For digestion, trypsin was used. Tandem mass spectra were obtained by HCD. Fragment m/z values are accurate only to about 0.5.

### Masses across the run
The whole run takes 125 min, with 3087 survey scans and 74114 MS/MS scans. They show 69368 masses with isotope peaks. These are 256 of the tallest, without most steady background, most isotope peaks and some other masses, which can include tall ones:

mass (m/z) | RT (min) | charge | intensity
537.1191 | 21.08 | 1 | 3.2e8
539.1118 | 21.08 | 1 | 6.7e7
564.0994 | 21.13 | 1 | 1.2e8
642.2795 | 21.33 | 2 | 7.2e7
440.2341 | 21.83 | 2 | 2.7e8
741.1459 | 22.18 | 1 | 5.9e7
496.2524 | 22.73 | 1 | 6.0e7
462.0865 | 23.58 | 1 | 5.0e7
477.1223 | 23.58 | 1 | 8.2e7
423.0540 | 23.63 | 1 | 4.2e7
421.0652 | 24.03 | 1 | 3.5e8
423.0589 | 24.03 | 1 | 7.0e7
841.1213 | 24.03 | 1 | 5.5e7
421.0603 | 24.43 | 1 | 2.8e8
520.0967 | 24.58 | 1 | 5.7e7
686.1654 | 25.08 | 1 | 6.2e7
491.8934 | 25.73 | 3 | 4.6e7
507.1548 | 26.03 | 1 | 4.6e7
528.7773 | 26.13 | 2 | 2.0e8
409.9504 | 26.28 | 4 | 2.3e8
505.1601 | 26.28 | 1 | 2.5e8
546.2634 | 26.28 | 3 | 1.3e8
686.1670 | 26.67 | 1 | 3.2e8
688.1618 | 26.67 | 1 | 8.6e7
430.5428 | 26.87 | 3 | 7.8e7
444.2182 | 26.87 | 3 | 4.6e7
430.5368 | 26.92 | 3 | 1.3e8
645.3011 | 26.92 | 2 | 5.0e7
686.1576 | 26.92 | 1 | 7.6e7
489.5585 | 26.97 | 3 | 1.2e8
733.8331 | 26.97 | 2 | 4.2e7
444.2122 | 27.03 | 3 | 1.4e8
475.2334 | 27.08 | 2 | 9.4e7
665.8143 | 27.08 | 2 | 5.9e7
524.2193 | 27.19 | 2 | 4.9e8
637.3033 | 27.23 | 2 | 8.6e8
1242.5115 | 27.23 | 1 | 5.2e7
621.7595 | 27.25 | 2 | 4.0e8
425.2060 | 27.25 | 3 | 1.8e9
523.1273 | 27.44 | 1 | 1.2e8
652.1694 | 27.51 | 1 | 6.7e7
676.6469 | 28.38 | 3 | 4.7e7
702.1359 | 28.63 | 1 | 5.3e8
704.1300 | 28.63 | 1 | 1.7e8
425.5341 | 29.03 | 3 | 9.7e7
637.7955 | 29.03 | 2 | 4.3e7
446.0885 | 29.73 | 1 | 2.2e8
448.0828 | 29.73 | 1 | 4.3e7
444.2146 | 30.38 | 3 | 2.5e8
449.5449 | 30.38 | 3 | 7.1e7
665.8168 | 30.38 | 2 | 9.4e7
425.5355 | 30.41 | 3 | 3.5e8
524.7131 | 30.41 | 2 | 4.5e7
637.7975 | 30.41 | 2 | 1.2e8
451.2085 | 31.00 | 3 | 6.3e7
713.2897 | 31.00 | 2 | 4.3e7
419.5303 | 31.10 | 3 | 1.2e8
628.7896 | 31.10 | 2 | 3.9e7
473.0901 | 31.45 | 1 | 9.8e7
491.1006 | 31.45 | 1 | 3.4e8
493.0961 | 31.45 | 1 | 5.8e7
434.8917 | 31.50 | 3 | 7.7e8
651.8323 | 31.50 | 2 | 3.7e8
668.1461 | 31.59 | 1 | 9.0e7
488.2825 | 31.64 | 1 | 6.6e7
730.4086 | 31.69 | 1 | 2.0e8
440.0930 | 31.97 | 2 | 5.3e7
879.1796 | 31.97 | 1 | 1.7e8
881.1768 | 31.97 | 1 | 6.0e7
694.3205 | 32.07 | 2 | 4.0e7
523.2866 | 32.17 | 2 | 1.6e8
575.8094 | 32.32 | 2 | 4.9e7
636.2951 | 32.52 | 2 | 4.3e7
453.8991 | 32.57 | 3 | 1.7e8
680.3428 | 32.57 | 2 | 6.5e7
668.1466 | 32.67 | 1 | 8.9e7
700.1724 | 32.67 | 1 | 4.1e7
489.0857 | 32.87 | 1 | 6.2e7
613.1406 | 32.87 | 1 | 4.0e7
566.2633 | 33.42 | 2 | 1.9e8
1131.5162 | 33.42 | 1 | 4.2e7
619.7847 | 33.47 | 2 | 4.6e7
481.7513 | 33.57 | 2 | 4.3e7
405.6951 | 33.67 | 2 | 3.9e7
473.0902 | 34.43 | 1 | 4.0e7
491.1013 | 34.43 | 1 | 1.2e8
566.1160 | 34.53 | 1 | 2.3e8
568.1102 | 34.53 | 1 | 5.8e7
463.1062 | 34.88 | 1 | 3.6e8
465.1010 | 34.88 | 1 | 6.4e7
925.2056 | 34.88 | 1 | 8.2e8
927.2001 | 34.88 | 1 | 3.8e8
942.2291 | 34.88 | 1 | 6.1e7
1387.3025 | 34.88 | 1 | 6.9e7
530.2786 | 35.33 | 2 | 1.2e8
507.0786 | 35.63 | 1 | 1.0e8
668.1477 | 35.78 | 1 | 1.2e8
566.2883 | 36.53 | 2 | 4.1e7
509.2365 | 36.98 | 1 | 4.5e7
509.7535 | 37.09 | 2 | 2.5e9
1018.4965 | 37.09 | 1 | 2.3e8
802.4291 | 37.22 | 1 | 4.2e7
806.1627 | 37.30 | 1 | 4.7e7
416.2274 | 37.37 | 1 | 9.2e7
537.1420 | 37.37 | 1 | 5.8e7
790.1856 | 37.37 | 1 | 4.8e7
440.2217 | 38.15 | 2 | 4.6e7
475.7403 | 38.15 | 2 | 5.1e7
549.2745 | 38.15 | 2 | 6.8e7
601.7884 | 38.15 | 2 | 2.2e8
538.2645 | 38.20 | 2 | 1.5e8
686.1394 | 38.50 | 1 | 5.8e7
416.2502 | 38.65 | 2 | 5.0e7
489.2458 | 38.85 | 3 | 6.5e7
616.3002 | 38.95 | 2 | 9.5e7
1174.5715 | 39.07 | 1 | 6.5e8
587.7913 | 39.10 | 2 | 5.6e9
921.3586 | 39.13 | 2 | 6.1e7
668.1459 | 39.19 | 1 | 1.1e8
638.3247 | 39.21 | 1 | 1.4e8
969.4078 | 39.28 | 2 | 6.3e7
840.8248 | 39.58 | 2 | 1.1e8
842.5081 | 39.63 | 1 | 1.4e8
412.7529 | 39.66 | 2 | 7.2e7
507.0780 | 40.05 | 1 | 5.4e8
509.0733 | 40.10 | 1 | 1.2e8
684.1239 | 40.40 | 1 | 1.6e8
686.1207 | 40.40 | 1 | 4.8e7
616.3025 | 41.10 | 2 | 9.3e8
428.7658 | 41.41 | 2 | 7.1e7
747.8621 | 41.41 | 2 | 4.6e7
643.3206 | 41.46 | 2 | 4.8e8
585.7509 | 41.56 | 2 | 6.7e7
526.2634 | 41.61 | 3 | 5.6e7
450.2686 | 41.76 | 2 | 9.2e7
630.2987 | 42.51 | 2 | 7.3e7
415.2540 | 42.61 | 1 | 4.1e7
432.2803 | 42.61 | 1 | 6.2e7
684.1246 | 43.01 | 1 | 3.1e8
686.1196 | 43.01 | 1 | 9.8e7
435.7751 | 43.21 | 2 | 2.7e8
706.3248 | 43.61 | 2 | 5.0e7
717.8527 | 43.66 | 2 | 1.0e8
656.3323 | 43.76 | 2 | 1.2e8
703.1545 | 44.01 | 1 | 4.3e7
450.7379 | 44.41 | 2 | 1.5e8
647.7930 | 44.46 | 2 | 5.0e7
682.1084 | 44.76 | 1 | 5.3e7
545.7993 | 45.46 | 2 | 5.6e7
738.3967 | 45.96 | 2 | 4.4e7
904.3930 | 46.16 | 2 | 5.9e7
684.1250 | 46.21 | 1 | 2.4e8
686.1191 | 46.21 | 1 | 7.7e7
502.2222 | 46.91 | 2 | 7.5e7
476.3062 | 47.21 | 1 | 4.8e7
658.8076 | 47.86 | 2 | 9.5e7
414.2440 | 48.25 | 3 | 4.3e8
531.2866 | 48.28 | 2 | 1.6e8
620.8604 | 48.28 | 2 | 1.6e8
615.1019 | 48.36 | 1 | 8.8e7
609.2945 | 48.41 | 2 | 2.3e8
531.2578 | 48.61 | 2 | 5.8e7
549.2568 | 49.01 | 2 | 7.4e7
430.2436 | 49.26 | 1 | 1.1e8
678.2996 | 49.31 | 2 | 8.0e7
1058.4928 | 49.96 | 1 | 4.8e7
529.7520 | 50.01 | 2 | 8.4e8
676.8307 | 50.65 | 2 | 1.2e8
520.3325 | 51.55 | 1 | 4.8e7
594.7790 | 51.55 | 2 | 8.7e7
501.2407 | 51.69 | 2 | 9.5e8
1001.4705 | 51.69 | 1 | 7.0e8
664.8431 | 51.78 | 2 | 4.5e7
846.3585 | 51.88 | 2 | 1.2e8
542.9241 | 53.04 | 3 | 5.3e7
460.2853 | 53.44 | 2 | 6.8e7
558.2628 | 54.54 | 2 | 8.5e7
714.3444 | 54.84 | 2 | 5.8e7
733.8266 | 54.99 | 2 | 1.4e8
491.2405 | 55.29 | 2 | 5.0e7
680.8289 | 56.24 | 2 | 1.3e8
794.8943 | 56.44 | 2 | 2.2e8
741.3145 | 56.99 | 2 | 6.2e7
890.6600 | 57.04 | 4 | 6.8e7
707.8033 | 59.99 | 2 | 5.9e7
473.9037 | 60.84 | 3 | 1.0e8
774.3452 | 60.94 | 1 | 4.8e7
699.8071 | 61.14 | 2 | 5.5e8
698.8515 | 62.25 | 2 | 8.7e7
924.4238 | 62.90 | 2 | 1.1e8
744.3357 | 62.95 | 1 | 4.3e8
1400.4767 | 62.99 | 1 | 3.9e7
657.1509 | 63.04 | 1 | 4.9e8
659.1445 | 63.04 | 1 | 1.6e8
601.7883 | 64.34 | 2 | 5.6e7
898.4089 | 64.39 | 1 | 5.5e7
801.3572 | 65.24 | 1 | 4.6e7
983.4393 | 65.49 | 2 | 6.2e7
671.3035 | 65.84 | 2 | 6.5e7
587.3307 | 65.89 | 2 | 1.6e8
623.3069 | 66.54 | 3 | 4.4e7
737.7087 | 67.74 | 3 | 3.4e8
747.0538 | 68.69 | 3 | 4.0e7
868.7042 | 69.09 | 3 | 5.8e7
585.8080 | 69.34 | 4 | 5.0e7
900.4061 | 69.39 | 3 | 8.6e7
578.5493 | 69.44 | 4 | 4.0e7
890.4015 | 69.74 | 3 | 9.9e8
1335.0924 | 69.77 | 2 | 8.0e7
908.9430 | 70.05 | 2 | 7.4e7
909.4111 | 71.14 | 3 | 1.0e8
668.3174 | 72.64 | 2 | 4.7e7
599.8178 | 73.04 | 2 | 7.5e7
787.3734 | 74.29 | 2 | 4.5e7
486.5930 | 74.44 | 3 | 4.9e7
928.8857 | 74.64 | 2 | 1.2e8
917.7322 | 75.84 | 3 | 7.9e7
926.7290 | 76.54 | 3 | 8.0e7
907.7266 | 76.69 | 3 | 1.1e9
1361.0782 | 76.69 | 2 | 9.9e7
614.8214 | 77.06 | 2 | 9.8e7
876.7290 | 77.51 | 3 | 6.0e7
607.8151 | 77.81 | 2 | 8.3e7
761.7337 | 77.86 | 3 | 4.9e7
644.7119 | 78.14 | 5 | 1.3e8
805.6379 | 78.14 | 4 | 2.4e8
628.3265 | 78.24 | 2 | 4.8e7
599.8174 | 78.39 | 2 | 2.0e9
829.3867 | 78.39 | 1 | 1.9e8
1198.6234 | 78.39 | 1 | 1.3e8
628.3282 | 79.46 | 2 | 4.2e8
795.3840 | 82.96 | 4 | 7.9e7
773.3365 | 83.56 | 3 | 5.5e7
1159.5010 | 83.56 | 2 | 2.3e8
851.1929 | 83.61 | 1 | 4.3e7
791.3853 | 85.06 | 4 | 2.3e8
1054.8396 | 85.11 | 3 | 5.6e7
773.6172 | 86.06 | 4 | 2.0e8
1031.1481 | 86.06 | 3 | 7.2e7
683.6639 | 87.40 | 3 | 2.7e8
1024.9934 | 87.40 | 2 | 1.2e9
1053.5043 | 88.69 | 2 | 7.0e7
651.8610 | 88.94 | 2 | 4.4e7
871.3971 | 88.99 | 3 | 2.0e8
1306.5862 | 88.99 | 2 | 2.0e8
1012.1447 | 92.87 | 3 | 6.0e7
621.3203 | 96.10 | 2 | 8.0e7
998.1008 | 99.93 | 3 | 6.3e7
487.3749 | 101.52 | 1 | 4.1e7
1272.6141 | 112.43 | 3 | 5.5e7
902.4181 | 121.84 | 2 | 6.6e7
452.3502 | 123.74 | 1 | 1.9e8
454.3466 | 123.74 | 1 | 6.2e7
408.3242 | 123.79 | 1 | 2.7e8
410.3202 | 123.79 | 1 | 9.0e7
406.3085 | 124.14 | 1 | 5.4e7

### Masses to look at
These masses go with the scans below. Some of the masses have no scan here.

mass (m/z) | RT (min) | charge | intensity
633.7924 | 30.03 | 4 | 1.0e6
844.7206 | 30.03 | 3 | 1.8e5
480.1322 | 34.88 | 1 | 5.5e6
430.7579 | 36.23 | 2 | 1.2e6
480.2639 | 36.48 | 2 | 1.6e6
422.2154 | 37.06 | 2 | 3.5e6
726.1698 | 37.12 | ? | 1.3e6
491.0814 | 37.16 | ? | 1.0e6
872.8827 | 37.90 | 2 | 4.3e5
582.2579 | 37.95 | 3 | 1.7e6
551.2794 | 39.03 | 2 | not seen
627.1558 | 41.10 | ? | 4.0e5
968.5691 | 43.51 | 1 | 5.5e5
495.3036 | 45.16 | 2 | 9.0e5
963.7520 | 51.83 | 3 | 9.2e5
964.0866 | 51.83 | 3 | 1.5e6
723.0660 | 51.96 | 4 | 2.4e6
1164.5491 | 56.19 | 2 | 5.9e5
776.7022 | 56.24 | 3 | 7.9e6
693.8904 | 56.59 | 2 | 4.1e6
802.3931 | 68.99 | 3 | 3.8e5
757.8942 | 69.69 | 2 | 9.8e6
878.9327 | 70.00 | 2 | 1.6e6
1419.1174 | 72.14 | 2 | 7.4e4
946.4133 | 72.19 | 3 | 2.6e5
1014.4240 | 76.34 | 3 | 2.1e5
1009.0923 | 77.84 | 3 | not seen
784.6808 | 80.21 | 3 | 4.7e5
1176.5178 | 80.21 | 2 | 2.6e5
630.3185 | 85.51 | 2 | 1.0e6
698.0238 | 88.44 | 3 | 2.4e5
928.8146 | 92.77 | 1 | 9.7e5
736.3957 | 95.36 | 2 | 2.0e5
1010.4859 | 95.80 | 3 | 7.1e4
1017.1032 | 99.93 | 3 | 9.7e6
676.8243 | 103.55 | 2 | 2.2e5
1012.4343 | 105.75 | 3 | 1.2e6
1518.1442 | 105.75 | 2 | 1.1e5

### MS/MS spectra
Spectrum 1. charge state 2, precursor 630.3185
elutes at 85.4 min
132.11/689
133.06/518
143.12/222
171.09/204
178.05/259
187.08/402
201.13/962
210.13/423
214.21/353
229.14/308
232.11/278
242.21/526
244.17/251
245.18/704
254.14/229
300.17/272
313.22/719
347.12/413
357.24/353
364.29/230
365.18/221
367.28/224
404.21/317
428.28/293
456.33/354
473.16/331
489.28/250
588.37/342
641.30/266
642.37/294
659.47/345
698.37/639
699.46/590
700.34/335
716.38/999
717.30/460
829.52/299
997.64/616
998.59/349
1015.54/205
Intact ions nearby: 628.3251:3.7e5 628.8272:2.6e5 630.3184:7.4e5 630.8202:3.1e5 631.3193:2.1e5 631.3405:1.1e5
Peptide candidates: {"QLAC(+57.02)GEGLADLI": "99%"}
Labelled peaks: y(1) 132.11; y(2) 245.18; b(2) 242.21; b(3) 313.22; b(4) 473.16; b(6) 659.47; b(7) 716.38; b(8) 829.52; b(10) 1015.54; b(4)-NH3 456.33; b(6)-H2O 641.30; b(6)-NH3 642.37; b(7)-H2O 698.37; a(2) 214.21; b(7) isotope 717.30

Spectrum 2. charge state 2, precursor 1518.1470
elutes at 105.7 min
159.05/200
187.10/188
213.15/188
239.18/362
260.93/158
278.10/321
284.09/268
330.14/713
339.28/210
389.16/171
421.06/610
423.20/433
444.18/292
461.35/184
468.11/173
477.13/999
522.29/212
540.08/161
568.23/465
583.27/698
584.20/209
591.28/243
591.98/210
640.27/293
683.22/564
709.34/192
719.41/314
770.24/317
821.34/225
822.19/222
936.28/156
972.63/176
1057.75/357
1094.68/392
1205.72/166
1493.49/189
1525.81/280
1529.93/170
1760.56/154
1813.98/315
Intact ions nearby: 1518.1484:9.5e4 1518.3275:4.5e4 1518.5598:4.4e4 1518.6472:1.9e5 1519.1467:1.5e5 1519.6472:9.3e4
Peptide candidates: {"(+43.01)-GC(+57.02)C(+57.02)FDSSIPGVPWC(+57.02)FKPLQEAEC(+57.02)TF": "40%"}
Labelled peaks: y(9) 1094.68; b(2) 260.93; b(3) 421.06; b(4) 568.23; b(5) 683.22; b(6) 770.24; a(4) 540.08; imm(W) 159.05

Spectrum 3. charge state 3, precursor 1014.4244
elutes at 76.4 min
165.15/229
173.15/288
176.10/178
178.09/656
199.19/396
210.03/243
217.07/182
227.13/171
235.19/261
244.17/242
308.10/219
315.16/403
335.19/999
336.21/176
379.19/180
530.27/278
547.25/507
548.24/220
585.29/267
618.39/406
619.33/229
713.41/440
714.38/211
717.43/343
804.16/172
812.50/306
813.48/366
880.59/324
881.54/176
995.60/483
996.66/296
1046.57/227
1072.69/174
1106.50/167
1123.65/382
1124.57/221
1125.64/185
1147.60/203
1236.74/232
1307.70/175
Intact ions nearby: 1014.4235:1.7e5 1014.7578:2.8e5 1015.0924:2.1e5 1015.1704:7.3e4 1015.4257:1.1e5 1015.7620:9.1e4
Peptide candidates: {"M(+15.99)C(+57.02)ADEEC(+57.02)SHPISMAVALQDYVAPDC(+57.02)R": "90%"}
Labelled peaks: y(2) 335.19; y(4) 547.25; y(5) 618.39; y(6) 717.43; y(7) 880.59; y(8) 995.60; y(9) 1123.65; y(10) 1236.74; y(11) 1307.70; b(2) 308.10; b(3) 379.19; y(4)-NH3 530.27; y(9)-NH3 1106.50; b(19)-H2O++ 1072.69; y(4) isotope 548.24; y(7) isotope 881.54; y(8) isotope 996.66; y(9) isotope 1124.57

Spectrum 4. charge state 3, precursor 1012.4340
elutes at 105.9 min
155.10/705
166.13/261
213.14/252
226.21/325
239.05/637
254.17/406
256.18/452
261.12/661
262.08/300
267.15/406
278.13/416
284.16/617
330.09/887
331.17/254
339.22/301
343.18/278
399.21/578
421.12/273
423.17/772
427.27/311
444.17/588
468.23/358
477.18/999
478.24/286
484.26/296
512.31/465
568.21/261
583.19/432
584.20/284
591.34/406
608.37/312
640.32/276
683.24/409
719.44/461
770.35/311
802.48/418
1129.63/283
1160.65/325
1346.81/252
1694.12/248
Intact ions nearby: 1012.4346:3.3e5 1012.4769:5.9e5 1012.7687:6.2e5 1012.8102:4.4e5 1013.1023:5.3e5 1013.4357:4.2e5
Peptide candidates: {"(+43.01)-GC(+57.02)C(+57.02)FDSSIPGVPWC(+57.02)FKPLQEAEC(+57.02)TF": "40%"}
Labelled peaks: y(1) 166.13; y(2) 267.15; y(3) 427.27; b(2) 261.12; b(3) 421.12; b(4) 568.21; b(5) 683.24; b(6) 770.35

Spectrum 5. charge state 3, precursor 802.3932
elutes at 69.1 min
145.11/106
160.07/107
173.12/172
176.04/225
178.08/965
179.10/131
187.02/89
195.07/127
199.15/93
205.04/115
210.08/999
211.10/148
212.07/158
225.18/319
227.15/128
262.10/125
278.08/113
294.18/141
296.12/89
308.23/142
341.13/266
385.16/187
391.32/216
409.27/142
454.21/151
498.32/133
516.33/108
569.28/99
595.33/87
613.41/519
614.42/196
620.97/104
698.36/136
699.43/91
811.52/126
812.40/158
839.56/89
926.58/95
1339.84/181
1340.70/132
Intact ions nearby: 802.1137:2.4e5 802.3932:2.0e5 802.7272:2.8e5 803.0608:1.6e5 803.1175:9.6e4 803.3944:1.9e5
Peptide candidates: {"SHC(+57.02)IAEIDKDAVPENLPPLTAD": "99%"}
Labelled peaks: y(2) 205.04; y(5) 516.33; y(6) 613.41; b(2) 225.18; b(3) 385.16; b(4) 498.32; b(5) 569.28; b(6) 698.36; b(7) 811.52; b(8) 926.58; b(11)++ 620.97; b(12) 1339.84; y(6)-H2O 595.33; y(6) isotope 614.42; b(12) isotope 1340.70

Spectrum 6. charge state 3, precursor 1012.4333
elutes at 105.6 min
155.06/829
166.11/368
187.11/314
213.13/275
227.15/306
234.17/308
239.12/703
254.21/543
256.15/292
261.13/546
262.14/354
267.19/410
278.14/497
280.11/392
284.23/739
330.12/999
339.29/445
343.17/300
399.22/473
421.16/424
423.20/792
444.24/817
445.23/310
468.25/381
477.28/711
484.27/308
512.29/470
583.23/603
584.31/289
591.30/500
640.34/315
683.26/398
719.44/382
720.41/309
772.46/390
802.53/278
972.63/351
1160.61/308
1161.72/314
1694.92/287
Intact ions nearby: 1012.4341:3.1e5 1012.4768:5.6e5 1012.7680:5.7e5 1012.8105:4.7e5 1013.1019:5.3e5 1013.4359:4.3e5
Peptide candidates: {"(+43.01)-GC(+57.02)C(+57.02)FDSSIPGVPWC(+57.02)FKPLQEAEC(+57.02)TF": "40%"}
Labelled peaks: y(1) 166.11; y(2) 267.19; b(2) 261.13; b(3) 421.16; b(5) 683.26

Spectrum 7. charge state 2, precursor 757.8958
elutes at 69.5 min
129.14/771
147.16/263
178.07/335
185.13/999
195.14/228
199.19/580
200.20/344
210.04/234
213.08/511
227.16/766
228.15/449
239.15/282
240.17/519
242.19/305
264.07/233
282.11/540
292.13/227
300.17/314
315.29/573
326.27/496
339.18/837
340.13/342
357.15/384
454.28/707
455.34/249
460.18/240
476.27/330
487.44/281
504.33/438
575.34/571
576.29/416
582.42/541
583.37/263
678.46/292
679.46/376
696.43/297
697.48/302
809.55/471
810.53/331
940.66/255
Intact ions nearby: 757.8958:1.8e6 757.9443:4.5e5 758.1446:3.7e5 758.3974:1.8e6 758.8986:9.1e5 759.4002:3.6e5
Peptide candidates: {"SEDLGLVSVQGPASR": "50%"}
Labelled peaks: y(5) 487.44; b(7)-H2O or y(7)-H2O 696.43

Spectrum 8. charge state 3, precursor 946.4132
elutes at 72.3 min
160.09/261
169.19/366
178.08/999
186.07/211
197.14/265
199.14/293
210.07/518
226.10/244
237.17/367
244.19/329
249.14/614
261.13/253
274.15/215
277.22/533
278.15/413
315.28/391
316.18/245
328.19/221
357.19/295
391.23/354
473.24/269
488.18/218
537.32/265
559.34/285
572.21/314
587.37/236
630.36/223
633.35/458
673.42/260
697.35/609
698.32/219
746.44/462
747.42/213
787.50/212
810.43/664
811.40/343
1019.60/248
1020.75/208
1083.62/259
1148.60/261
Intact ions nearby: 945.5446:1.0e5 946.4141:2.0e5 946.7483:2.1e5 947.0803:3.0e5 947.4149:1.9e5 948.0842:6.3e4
Peptide candidates: {"IYNPVC(+57.02)GTDGVTYANEC(+57.02)LLC(+57.02)M(+15.99)ENK": "90%"}
Labelled peaks: y(2) 261.13; y(4) 537.32; y(5) 697.35; y(6) 810.43; y(8) 1083.62; b(2) 277.22; b(3) 391.23; b(4) 488.18; b(5) 587.37; y(2)-NH3 244.19; b(7)-NH3 787.50; b(12)-H2O++ 630.36; a(2) 249.14; a(5) 559.34; a(11) 1148.60; y(5) isotope 698.32; y(6) isotope 811.40

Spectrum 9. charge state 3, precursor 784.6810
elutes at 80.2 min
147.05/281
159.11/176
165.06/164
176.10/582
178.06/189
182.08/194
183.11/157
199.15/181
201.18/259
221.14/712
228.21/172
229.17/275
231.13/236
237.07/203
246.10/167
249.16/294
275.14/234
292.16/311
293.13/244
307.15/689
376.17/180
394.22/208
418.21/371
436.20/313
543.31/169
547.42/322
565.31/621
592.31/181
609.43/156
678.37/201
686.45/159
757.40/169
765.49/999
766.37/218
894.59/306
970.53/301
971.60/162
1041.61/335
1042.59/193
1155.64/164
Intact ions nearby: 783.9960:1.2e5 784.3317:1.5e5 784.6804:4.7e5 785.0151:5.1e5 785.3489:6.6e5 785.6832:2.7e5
Peptide candidates: {"FTYGGC(+57.02)LGNLNNFESLEEC(+57.02)K": "99%"}
Labelled peaks: y(1) 147.05; y(2) 307.15; y(3) 436.20; y(4) 565.31; y(5) 678.37; y(6) 765.49; y(8) 1041.61; y(9) 1155.64; b(2) 249.16; b(6) 686.45; b(9) 970.53; b(2)-H2O 231.13; b(3)-H2O 394.22; a(2) 221.14; y(7) or b(16)++ 894.59; y(6) isotope 766.37; b(9) isotope 971.60; y(8) isotope 1042.59

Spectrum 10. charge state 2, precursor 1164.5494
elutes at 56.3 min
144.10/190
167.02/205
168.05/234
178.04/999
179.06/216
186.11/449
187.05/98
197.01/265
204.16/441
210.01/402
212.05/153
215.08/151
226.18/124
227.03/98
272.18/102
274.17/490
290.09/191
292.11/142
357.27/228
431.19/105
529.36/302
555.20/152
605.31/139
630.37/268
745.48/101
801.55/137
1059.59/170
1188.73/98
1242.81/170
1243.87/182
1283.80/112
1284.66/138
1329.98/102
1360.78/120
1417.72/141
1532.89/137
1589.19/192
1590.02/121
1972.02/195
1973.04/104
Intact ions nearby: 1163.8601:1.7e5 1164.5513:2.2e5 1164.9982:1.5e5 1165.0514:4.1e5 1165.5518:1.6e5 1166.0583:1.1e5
Peptide candidates: {"KLDPQTLDTEQQWDTPC(+57.02)PR": "90%"}
Labelled peaks: y(2) 272.18; y(4) 529.36; y(5) 630.37; y(6) 745.48; y(8) 1059.59; y(11) 1417.72; y(12) 1532.89; y(16) 1972.02; b(3) 357.27; y(16) isotope 1973.04

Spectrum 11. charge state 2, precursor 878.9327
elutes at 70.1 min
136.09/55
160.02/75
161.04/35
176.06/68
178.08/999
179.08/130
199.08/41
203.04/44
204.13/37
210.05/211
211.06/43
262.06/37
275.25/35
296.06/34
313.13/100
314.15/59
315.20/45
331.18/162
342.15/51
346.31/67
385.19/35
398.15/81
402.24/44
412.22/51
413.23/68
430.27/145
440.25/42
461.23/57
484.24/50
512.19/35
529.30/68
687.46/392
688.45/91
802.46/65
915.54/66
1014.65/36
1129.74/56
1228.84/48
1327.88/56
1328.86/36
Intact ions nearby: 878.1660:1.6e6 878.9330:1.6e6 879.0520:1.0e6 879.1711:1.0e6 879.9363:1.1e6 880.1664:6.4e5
Peptide candidates: {"DSQVVVDVLDPEDAAGK": "99%"}
Labelled peaks: y(3) 275.25; y(4) 346.31; y(5) 461.23; y(7) 687.46; y(8) 802.46; y(9) 915.54; y(10) 1014.65; y(11) 1129.74; y(12) 1228.84; y(13) 1327.88; b(2) 203.04; b(3) 331.18; b(4) 430.27; b(5) 529.30; b(3)-H2O 313.13; b(4)-H2O 412.22; b(4)-NH3 413.23; b(5)-NH3 512.19; y(7) isotope 688.45; y(13) isotope 1328.86

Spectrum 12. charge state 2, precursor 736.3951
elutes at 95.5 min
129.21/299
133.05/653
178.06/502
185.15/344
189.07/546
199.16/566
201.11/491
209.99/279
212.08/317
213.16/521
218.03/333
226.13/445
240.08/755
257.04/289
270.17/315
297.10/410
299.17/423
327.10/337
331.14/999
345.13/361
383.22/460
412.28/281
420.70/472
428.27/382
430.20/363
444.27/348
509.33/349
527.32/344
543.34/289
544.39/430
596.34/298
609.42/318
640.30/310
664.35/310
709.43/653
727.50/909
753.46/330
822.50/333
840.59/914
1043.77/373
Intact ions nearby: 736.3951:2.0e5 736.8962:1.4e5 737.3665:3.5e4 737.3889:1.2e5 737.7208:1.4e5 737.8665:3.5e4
Peptide candidates: {"AEGSPTAILIGC(+57.02)LVA": "90%"}
Labelled peaks: y(2) 189.07; b(2) 201.11; b(4) 345.13; b(6) 543.34; b(9) 840.59; y(4)-H2O 444.27; b(3)-H2O 240.08; b(4)-H2O 327.10; b(7)-H2O 596.34; parent-H2O++ 727.50

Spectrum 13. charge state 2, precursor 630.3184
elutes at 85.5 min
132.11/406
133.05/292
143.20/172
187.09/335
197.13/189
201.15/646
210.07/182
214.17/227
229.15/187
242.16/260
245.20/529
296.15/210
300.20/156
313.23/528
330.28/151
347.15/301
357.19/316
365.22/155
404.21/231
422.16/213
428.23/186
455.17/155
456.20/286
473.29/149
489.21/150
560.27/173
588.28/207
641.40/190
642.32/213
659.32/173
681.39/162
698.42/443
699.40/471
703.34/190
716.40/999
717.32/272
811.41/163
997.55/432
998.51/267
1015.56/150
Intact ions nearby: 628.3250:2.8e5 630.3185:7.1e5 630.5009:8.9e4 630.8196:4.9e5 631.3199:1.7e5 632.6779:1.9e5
Same precursor as scan 1 and at about the same time. The peaks in common include scan 1's b(2), b(3), b(4), b(6), b(7), b(10), y(1) and y(2).
Peptide candidates: {"QLAC(+57.02)GEGLADLI": "99%"}
Labelled peaks: y(1) 132.11; y(2) 245.20; b(2) 242.16; b(3) 313.23; b(4) 473.29; b(6) 659.32; b(7) 716.40; b(10) 1015.56; b(3)-NH3 296.15; b(4)-H2O 455.17; b(4)-NH3 456.20; b(6)-NH3 642.32; b(8)-H2O 811.41; b(10)-H2O 997.55; a(2) 214.17; b(7) isotope 717.32; b(10)-H2O isotope 998.51

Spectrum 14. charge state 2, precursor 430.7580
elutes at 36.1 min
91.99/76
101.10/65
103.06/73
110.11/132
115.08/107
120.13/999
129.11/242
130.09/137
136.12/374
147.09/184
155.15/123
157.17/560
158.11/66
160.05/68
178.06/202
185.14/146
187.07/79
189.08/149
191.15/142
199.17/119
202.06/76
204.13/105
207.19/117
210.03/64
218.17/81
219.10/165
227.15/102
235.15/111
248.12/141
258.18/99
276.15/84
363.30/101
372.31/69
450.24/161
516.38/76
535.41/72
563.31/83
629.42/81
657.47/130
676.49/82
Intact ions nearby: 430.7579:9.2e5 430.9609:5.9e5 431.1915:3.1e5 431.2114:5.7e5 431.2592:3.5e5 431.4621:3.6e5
Peptide candidates: {"AILLSSEK": "98%"}
Labelled peaks: y(1) 147.09; y(2) 276.15; y(3) 363.30; y(4) 450.24; y(5) 563.31; y(6) 676.49; b(2) 185.14; y(1)-H2O 129.11; y(2)-H2O 258.18; a(2) 157.17

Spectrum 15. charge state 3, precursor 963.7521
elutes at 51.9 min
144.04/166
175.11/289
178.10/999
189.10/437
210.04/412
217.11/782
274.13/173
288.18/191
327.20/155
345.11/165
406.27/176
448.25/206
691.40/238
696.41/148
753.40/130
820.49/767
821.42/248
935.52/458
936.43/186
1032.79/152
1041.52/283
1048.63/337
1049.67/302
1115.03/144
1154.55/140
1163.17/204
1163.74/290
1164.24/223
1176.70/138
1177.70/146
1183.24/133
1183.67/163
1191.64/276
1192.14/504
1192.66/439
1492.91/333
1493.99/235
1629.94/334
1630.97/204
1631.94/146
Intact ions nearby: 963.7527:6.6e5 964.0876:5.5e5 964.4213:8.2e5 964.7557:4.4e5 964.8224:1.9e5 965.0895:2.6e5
Peptide candidates: {"SEAGYGPFGQEHHSQTQLDENESWR": "99%"}
Labelled peaks: y(1) 175.11; y(3) 448.25; y(5) 691.40; y(6) 820.49; y(7) 935.52; y(8) 1048.63; y(9) 1176.70; y(12) 1492.91; y(13) 1629.94; y(19)++ 1163.17; y(20)++ 1191.64; b(2) 217.11; b(3) 288.18; b(4) 345.11; b(4)-H2O 327.20; a(2) 189.10; y(6) isotope 821.42; y(7) isotope 936.43; y(12) isotope 1493.99; y(13) isotope 1630.97

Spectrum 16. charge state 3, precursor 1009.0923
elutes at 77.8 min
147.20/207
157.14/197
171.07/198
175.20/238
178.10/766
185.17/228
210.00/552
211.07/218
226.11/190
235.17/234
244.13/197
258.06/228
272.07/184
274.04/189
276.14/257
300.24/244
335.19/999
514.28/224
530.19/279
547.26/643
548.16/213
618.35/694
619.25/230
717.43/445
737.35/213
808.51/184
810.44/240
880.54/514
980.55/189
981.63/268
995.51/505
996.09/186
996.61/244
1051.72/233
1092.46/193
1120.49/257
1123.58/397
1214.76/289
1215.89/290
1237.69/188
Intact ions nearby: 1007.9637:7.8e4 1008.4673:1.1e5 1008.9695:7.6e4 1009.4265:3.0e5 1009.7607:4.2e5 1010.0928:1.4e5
Relative to scan 3, this peptide measures about 16.00 Da lighter. The peaks in common include that scan's y(2), y(4), y(5), y(6), y(7), y(8) and y(9).
Peptide candidates: {"MC(+57.02)ADEEC(+57.02)SHPISMAVALQDYVAPDC(+57.02)R": "90%"}
Labelled peaks: y(1) 175.20; y(2) 335.19; y(4) 547.26; y(5) 618.35; y(6) 717.43; y(7) 880.54; y(8) 995.51; y(9) 1123.58; b(9) 1120.49; b(14)++ 810.44; y(1)-H2O 157.14; y(4)-NH3 530.19; a(9) 1092.46; y(4) isotope 548.16; y(5) isotope 619.25

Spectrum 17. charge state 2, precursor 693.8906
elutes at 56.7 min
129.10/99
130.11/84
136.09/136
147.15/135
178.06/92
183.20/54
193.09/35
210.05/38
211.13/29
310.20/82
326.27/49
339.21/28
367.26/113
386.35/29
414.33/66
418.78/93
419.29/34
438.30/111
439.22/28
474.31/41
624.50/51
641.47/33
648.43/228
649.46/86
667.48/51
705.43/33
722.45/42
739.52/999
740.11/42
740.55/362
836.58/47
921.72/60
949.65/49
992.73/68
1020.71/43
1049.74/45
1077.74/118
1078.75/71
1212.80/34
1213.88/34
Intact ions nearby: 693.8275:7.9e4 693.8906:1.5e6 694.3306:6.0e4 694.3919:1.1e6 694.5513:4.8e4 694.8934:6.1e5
Peptide candidates: {"(+57.02)-RSRPGQPLHGPK": "35%"}
Labelled peaks: y(1) 147.15; y(4) 438.30; y(6) 648.43; b(6) 739.52; b(7) 836.58; b(7)++ 418.78; b(8) 949.65; y(1)-H2O 129.10; b(6)-NH3 722.45; a(11) 1212.80; y(4) isotope 439.22; y(6) isotope 649.46

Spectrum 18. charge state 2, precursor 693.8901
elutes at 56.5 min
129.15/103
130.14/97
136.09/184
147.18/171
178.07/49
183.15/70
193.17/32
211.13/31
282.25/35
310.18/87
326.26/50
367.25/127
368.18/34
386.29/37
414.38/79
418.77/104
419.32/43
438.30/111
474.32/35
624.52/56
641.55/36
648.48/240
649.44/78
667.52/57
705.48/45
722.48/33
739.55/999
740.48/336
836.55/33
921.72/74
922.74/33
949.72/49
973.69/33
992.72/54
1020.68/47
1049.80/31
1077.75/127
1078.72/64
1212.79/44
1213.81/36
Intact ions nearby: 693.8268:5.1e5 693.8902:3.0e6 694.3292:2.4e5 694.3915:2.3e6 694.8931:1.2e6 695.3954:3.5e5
Peptide candidates: {"(+57.02)-RSRPGQPLHGPK": "35%"}
Labelled peaks: y(1) 147.18; y(4) 438.30; y(6) 648.48; b(6) 739.55; b(7) 836.55; b(7)++ 418.77; b(8) 949.72; y(1)-H2O 129.15; b(6)-NH3 722.48; a(11) 1212.79; y(6) isotope 649.44; b(6) isotope 740.48

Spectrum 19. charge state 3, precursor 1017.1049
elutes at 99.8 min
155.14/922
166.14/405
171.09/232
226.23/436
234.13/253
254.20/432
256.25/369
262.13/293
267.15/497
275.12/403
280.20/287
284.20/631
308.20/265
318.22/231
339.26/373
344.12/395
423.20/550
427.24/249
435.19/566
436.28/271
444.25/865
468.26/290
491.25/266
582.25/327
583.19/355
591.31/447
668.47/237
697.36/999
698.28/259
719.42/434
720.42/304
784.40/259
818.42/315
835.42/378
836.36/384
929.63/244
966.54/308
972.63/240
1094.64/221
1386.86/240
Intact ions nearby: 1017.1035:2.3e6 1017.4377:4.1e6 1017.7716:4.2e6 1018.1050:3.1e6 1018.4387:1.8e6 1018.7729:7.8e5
Peptide candidates: {"(+57.02)-GC(+57.02)C(+57.02)FDSSIPGVPWC(+57.02)FKPLQEAEC(+57.02)TF": "40%"}
Labelled peaks: y(1) 166.14; y(2) 267.15; y(3) 427.24; y(9) 1094.64; b(2) 275.12; b(3) 435.19; b(4) 582.25; b(5) 697.36; b(6) 784.40; b(5) isotope 698.28

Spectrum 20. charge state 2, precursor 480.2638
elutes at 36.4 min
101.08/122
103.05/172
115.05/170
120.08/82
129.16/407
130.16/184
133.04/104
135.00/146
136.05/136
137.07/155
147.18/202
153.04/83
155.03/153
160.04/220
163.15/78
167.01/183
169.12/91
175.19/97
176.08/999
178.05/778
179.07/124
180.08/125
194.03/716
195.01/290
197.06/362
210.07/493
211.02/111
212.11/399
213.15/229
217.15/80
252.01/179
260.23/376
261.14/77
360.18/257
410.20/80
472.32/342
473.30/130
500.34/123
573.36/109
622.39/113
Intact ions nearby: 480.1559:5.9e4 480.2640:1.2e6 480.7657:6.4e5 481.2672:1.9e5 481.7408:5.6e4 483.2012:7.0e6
Peptide candidates: {"KPFPDDLK": "35%", "KPFDPDLK": "5%"}
The fragments do not clearly separate these candidates.
Labelled peaks under the best match: y(1) 147.18; y(2) 260.23; y(1)-H2O 129.16; a(1) 101.08; imm(F) 120.08

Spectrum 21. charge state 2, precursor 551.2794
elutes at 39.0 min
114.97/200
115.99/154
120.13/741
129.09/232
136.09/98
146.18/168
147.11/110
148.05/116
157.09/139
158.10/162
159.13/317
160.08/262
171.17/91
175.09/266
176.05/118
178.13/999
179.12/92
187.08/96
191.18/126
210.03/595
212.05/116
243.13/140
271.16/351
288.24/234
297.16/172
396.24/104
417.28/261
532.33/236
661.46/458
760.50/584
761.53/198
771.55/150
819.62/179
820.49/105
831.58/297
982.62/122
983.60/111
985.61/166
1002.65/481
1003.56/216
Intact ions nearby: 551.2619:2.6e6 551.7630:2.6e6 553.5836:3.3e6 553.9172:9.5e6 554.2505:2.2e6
Peptide candidates: {"VGNAVEDELR": "99%"}
Labelled peaks: y(1) 175.09; y(2) 288.24; y(3) 417.28; y(4) 532.33; y(5) 661.46; y(6) 760.50; y(7) 831.58; y(9) 1002.65; b(2) 157.09; b(3) 271.16; y(1)-NH3 158.10; y(9)-NH3 985.61; a(2) 129.09; a(3) 243.13; y(6) isotope 761.53; y(9) isotope 1003.56

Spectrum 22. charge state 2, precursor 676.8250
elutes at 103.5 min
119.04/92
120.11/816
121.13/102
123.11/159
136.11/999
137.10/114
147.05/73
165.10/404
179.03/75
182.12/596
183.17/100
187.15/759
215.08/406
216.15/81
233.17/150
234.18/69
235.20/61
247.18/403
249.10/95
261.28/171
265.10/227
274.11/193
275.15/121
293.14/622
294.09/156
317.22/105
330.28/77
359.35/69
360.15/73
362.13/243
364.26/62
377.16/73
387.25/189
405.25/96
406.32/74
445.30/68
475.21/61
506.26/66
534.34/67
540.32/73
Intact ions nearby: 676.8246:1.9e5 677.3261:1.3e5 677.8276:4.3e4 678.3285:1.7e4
Peptide candidates: {"DVFLGSFLYEY": "40%"}
Labelled peaks: y(1) 182.12; b(2) 215.08; b(3) 362.13; b(4) 475.21; a(2) 187.15; imm(F) 120.11; imm(Y) 136.11

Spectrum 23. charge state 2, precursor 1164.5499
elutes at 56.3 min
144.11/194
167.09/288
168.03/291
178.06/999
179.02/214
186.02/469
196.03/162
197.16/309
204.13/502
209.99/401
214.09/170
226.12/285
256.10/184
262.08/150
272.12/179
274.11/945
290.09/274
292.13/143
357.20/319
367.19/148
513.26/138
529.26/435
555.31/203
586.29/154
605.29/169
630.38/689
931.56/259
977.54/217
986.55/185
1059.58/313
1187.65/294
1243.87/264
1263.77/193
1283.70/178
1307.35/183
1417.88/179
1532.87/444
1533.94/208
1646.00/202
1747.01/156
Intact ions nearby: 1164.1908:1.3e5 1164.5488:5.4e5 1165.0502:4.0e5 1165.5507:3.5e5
Same precursor as scan 10 and at about the same time. The peaks in common include that scan's b(3), y(2), y(4), y(5), y(8), y(11) and y(12).
Peptide candidates: {"KLDPQTLDTEQQWDTPC(+57.02)PR": "99%"}
Labelled peaks: y(2) 272.12; y(4) 529.26; y(5) 630.38; y(7) 931.56; y(8) 1059.58; y(9) 1187.65; y(11) 1417.88; y(12) 1532.87; y(13) 1646.00; y(14) 1747.01; y(16)++ 986.55; b(3) 357.20; y(16)-H2O++ 977.54; a(2) 214.09; y(12) isotope 1533.94

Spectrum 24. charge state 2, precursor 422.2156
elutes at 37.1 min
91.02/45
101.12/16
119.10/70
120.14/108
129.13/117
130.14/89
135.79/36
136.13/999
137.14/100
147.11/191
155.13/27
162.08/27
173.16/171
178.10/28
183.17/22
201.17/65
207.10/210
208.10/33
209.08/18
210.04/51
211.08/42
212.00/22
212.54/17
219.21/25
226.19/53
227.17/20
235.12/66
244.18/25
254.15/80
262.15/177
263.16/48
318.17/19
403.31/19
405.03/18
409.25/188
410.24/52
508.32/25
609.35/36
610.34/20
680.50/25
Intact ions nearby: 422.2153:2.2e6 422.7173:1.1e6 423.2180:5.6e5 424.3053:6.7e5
Peptide candidates: {"YATVFDK": "99%"}
Labelled peaks: y(1) 147.11; y(2) 262.15; y(3) 409.25; y(4) 508.32; y(5) 609.35; y(6) 680.50; b(2) 235.12; y(1)-H2O 129.13; y(2)-H2O 244.18; b(3)-H2O 318.17; a(2) 207.10; imm(F) 120.14; y(3) isotope 410.24

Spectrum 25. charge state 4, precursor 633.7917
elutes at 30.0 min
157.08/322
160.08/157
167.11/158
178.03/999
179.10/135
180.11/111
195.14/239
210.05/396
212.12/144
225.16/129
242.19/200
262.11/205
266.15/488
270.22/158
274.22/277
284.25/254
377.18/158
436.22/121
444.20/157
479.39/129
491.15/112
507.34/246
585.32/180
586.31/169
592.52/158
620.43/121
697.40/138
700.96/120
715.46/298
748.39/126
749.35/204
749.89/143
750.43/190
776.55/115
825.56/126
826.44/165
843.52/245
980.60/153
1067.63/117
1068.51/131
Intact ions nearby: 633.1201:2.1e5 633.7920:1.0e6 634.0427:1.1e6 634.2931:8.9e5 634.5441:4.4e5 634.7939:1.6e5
Peptide candidates: {"GVLQGHAIQETDDTSHQEAAC(+57.02)HK": "99%"}
Labelled peaks: y(2) 284.25; y(3) 444.20; y(6) 715.46; y(7) 843.52; y(8) 980.60; y(9) 1067.63; b(2) 157.08; b(3) 270.22; b(6) 592.52; b(8) 776.55; y(2)-H2O 266.15; y(7)-NH3 826.44; a(3) 242.19; y(6)-H2O or b(20)+++ 697.40

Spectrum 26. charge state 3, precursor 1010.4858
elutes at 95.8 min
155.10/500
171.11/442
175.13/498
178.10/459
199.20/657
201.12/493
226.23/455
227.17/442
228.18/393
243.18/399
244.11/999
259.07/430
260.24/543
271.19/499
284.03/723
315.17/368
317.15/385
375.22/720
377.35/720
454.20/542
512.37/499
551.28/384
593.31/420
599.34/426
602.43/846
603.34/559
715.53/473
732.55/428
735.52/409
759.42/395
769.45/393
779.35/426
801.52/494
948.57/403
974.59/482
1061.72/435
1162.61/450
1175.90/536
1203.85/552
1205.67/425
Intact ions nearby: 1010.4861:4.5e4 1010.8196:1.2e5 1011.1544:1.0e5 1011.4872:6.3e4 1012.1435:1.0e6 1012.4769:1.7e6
Peptide candidates: unknown

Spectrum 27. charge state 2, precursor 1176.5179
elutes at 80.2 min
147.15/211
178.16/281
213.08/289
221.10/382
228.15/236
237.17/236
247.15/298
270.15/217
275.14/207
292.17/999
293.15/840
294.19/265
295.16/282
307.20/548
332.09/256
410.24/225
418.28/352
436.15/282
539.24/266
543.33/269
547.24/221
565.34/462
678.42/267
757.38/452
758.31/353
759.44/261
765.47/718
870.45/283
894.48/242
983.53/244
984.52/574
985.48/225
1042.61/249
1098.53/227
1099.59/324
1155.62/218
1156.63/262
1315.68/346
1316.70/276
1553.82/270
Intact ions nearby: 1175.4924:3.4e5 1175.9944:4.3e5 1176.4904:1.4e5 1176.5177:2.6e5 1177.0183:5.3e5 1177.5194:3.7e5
The same neutral mass as scan 9, in a different charge state and at about the same time. The peaks in common include scan 9's y(1), y(2), y(3), y(4), y(5), y(6) and y(9).
Peptide candidates: {"FTYGGC(+57.02)LGNLNNFESLEEC(+57.02)K": "90%"}
Labelled peaks: y(1) 147.15; y(2) 307.20; y(3) 436.15; y(4) 565.34; y(5) 678.42; y(6) 765.47; y(7) 894.48; y(9) 1155.62; y(13) 1553.82; y(3)-H2O 418.28; y(4)-H2O 547.24; a(2) 221.10

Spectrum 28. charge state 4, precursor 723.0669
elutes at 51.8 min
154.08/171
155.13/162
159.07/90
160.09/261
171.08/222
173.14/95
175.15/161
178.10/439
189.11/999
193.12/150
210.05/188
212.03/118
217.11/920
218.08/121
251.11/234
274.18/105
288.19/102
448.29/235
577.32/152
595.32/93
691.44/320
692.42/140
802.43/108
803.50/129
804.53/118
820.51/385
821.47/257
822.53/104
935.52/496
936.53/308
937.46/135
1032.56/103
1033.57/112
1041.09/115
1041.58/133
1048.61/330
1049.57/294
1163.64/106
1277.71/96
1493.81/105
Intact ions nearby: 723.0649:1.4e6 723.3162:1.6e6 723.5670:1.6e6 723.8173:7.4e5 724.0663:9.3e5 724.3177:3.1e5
Same neutral mass as scan 15, at another charge and at about the same time. Recurring here: that scan's b(2), b(3), y(1), y(3), y(5), y(6), y(7) and y(8).
Peptide candidates: {"SEAGYGPFGQEHHSQTQLDENESWR": "90%"}
Labelled peaks: y(1) 175.15; y(3) 448.29; y(4) 577.32; y(5) 691.44; y(6) 820.51; y(7) 935.52; y(8) 1048.61; y(10) 1277.71; y(17)++ 1041.09; b(2) 217.11; b(3) 288.19; b(4)++ 173.14; y(6)-H2O 802.43; y(6)-NH3 803.50; a(2) 189.11; imm(W) 159.07; y(5) isotope 692.42; y(6) isotope 821.47; y(7) isotope 936.53

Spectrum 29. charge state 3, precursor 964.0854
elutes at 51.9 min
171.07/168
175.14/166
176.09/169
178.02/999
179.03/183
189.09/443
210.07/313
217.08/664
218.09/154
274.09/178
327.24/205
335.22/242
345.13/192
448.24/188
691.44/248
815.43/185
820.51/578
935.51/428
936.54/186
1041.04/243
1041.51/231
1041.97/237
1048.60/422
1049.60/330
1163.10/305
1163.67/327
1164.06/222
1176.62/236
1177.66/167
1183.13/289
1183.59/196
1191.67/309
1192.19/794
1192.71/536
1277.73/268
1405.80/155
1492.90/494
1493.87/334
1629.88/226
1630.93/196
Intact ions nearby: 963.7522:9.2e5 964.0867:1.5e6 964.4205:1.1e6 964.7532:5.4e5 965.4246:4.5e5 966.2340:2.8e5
Peptide candidates: {"SEAGYGPFGQEHHSQTQLDENESWR selected as M+1": "80%", "SEAGYGPFGQ(+0.98)EHHSQTQLDENESWR": "5%"}
Labelled peaks under the best match: y(1) 175.14; y(3) 448.24; y(5) 691.44; y(6) 820.51; y(7) 935.51; y(8) 1048.60; y(9) 1176.62; y(10) 1277.73; y(11) 1405.80; y(12) 1492.90; y(13) 1629.88; y(13)++ 815.43; y(17)++ 1041.04; y(19)++ 1163.10; y(20)++ 1191.67; b(2) 217.08; b(4) 345.13; b(4)-H2O 327.24; a(2) 189.09; y(7) isotope 936.54; y(8) isotope 1049.60; y(9) isotope 1177.66; y(12) isotope 1493.87; y(13) isotope 1630.93

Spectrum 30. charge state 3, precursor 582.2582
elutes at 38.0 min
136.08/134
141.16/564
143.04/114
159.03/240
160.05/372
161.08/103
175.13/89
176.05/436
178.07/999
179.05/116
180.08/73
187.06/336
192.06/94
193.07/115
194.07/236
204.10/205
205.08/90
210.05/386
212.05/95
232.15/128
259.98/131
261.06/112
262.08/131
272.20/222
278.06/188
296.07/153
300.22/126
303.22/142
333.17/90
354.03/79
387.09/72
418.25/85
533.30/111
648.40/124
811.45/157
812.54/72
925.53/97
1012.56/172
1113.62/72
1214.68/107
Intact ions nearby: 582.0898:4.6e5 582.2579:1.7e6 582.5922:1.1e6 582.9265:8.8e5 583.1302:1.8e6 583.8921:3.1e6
Peptide candidates: {"LWC(+57.02)ATTSNYDDDRK": "99%"}
Labelled peaks: y(2) 303.22; y(3) 418.25; y(3)++ 210.05; y(4) 533.30; y(5) 648.40; y(6) 811.45; y(7) 925.53; y(8) 1012.56; y(9) 1113.62; y(10) 1214.68; b(2) 300.22; a(2) 272.20; imm(Y) 136.08; imm(W) 159.03; y(6) isotope 812.54

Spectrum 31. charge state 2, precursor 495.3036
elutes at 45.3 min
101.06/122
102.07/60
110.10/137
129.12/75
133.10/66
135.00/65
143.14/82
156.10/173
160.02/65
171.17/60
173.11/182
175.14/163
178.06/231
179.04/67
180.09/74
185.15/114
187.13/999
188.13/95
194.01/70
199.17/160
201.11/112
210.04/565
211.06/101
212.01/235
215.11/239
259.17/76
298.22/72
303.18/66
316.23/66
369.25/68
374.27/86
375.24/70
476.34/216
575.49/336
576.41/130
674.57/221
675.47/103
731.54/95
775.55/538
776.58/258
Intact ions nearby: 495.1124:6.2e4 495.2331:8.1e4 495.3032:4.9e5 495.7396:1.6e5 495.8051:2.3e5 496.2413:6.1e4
Peptide candidates: {"TLTVVTVTR": "99%"}
Labelled peaks: y(1) 175.14; y(4) 476.34; y(5) 575.49; y(6) 674.57; y(7) 775.55; b(2) 215.11; b(3) 316.23; y(2)-NH3 259.17; b(3)-H2O 298.22; a(2) 187.13; y(5) isotope 576.41; y(6) isotope 675.47; y(7) isotope 776.58

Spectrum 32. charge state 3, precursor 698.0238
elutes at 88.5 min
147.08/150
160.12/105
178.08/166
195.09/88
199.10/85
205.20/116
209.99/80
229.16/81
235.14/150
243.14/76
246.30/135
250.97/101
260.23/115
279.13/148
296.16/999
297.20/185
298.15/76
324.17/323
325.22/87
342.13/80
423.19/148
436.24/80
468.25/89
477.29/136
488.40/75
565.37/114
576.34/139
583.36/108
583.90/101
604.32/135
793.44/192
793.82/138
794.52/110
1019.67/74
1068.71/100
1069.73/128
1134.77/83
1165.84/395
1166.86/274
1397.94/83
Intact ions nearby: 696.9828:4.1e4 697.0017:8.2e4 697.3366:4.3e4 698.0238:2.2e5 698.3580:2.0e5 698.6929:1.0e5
Peptide candidates: {"C(+57.02)YVYGFHPPQIEIDLLK": "90%"}
Labelled peaks: y(1) 147.08; y(2) 260.23; y(4) 488.40; y(9) 1068.71; y(10) 1165.84; b(2) 324.17; b(3) 423.19; y(2)-NH3 243.14; y(8)-H2O++ 477.29; b(13)-H2O++ 793.82; a(2) 296.16; y(10)++ or y(5)-H2O 583.36; y(10) isotope 1166.86

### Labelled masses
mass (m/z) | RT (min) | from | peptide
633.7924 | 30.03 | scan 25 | GVLQGHAIQETDDTSHQEAAC(+57.02)HK
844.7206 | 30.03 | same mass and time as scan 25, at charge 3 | GVLQGHAIQETDDTSHQEAAC(+57.02)HK
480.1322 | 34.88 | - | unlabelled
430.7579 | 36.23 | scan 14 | AILLSSEK
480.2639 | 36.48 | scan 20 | KPFPDDLK (only a guess)
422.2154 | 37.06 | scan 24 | YATVFDK
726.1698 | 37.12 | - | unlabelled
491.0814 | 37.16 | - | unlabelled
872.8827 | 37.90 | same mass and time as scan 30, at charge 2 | LWC(+57.02)ATTSNYDDDRK
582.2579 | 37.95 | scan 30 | LWC(+57.02)ATTSNYDDDRK
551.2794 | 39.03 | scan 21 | VGNAVEDELR
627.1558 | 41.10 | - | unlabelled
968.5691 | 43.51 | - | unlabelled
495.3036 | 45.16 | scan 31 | TLTVVTVTR
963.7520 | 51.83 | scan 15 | SEAGYGPFGQEHHSQTQLDENESWR
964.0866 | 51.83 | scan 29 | SEAGYGPFGQEHHSQTQLDENESWR selected as M+1 (modification uncertain)
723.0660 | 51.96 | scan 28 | SEAGYGPFGQEHHSQTQLDENESWR
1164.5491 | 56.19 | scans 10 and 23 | KLDPQTLDTEQQWDTPC(+57.02)PR
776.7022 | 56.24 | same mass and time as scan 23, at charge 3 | KLDPQTLDTEQQWDTPC(+57.02)PR
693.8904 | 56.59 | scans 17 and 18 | (+57.02)-RSRPGQPLHGPK (only a guess)
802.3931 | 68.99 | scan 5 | SHC(+57.02)IAEIDKDAVPENLPPLTAD
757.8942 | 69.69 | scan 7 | SEDLGLVSVQGPASR (uncertain)
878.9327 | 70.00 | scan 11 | DSQVVVDVLDPEDAAGK
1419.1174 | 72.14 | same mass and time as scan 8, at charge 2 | IYNPVC(+57.02)GTDGVTYANEC(+57.02)LLC(+57.02)M(+15.99)ENK
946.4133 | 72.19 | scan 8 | IYNPVC(+57.02)GTDGVTYANEC(+57.02)LLC(+57.02)M(+15.99)ENK
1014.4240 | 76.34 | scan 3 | M(+15.99)C(+57.02)ADEEC(+57.02)SHPISMAVALQDYVAPDC(+57.02)R
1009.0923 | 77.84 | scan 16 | MC(+57.02)ADEEC(+57.02)SHPISMAVALQDYVAPDC(+57.02)R
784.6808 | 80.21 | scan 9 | FTYGGC(+57.02)LGNLNNFESLEEC(+57.02)K
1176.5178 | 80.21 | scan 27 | FTYGGC(+57.02)LGNLNNFESLEEC(+57.02)K
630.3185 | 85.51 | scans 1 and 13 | QLAC(+57.02)GEGLADLI
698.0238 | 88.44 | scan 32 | C(+57.02)YVYGFHPPQIEIDLLK
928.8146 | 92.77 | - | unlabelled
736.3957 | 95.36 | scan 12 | AEGSPTAILIGC(+57.02)LVA
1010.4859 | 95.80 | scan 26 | unlabelled
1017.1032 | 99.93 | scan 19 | (+57.02)-GC(+57.02)C(+57.02)FDSSIPGVPWC(+57.02)FKPLQEAEC(+57.02)TF (only a guess)
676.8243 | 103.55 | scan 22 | DVFLGSFLYEY (only a guess)
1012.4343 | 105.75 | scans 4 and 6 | (+43.01)-GC(+57.02)C(+57.02)FDSSIPGVPWC(+57.02)FKPLQEAEC(+57.02)TF (only a guess)
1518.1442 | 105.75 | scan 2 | (+43.01)-GC(+57.02)C(+57.02)FDSSIPGVPWC(+57.02)FKPLQEAEC(+57.02)TF (only a guess)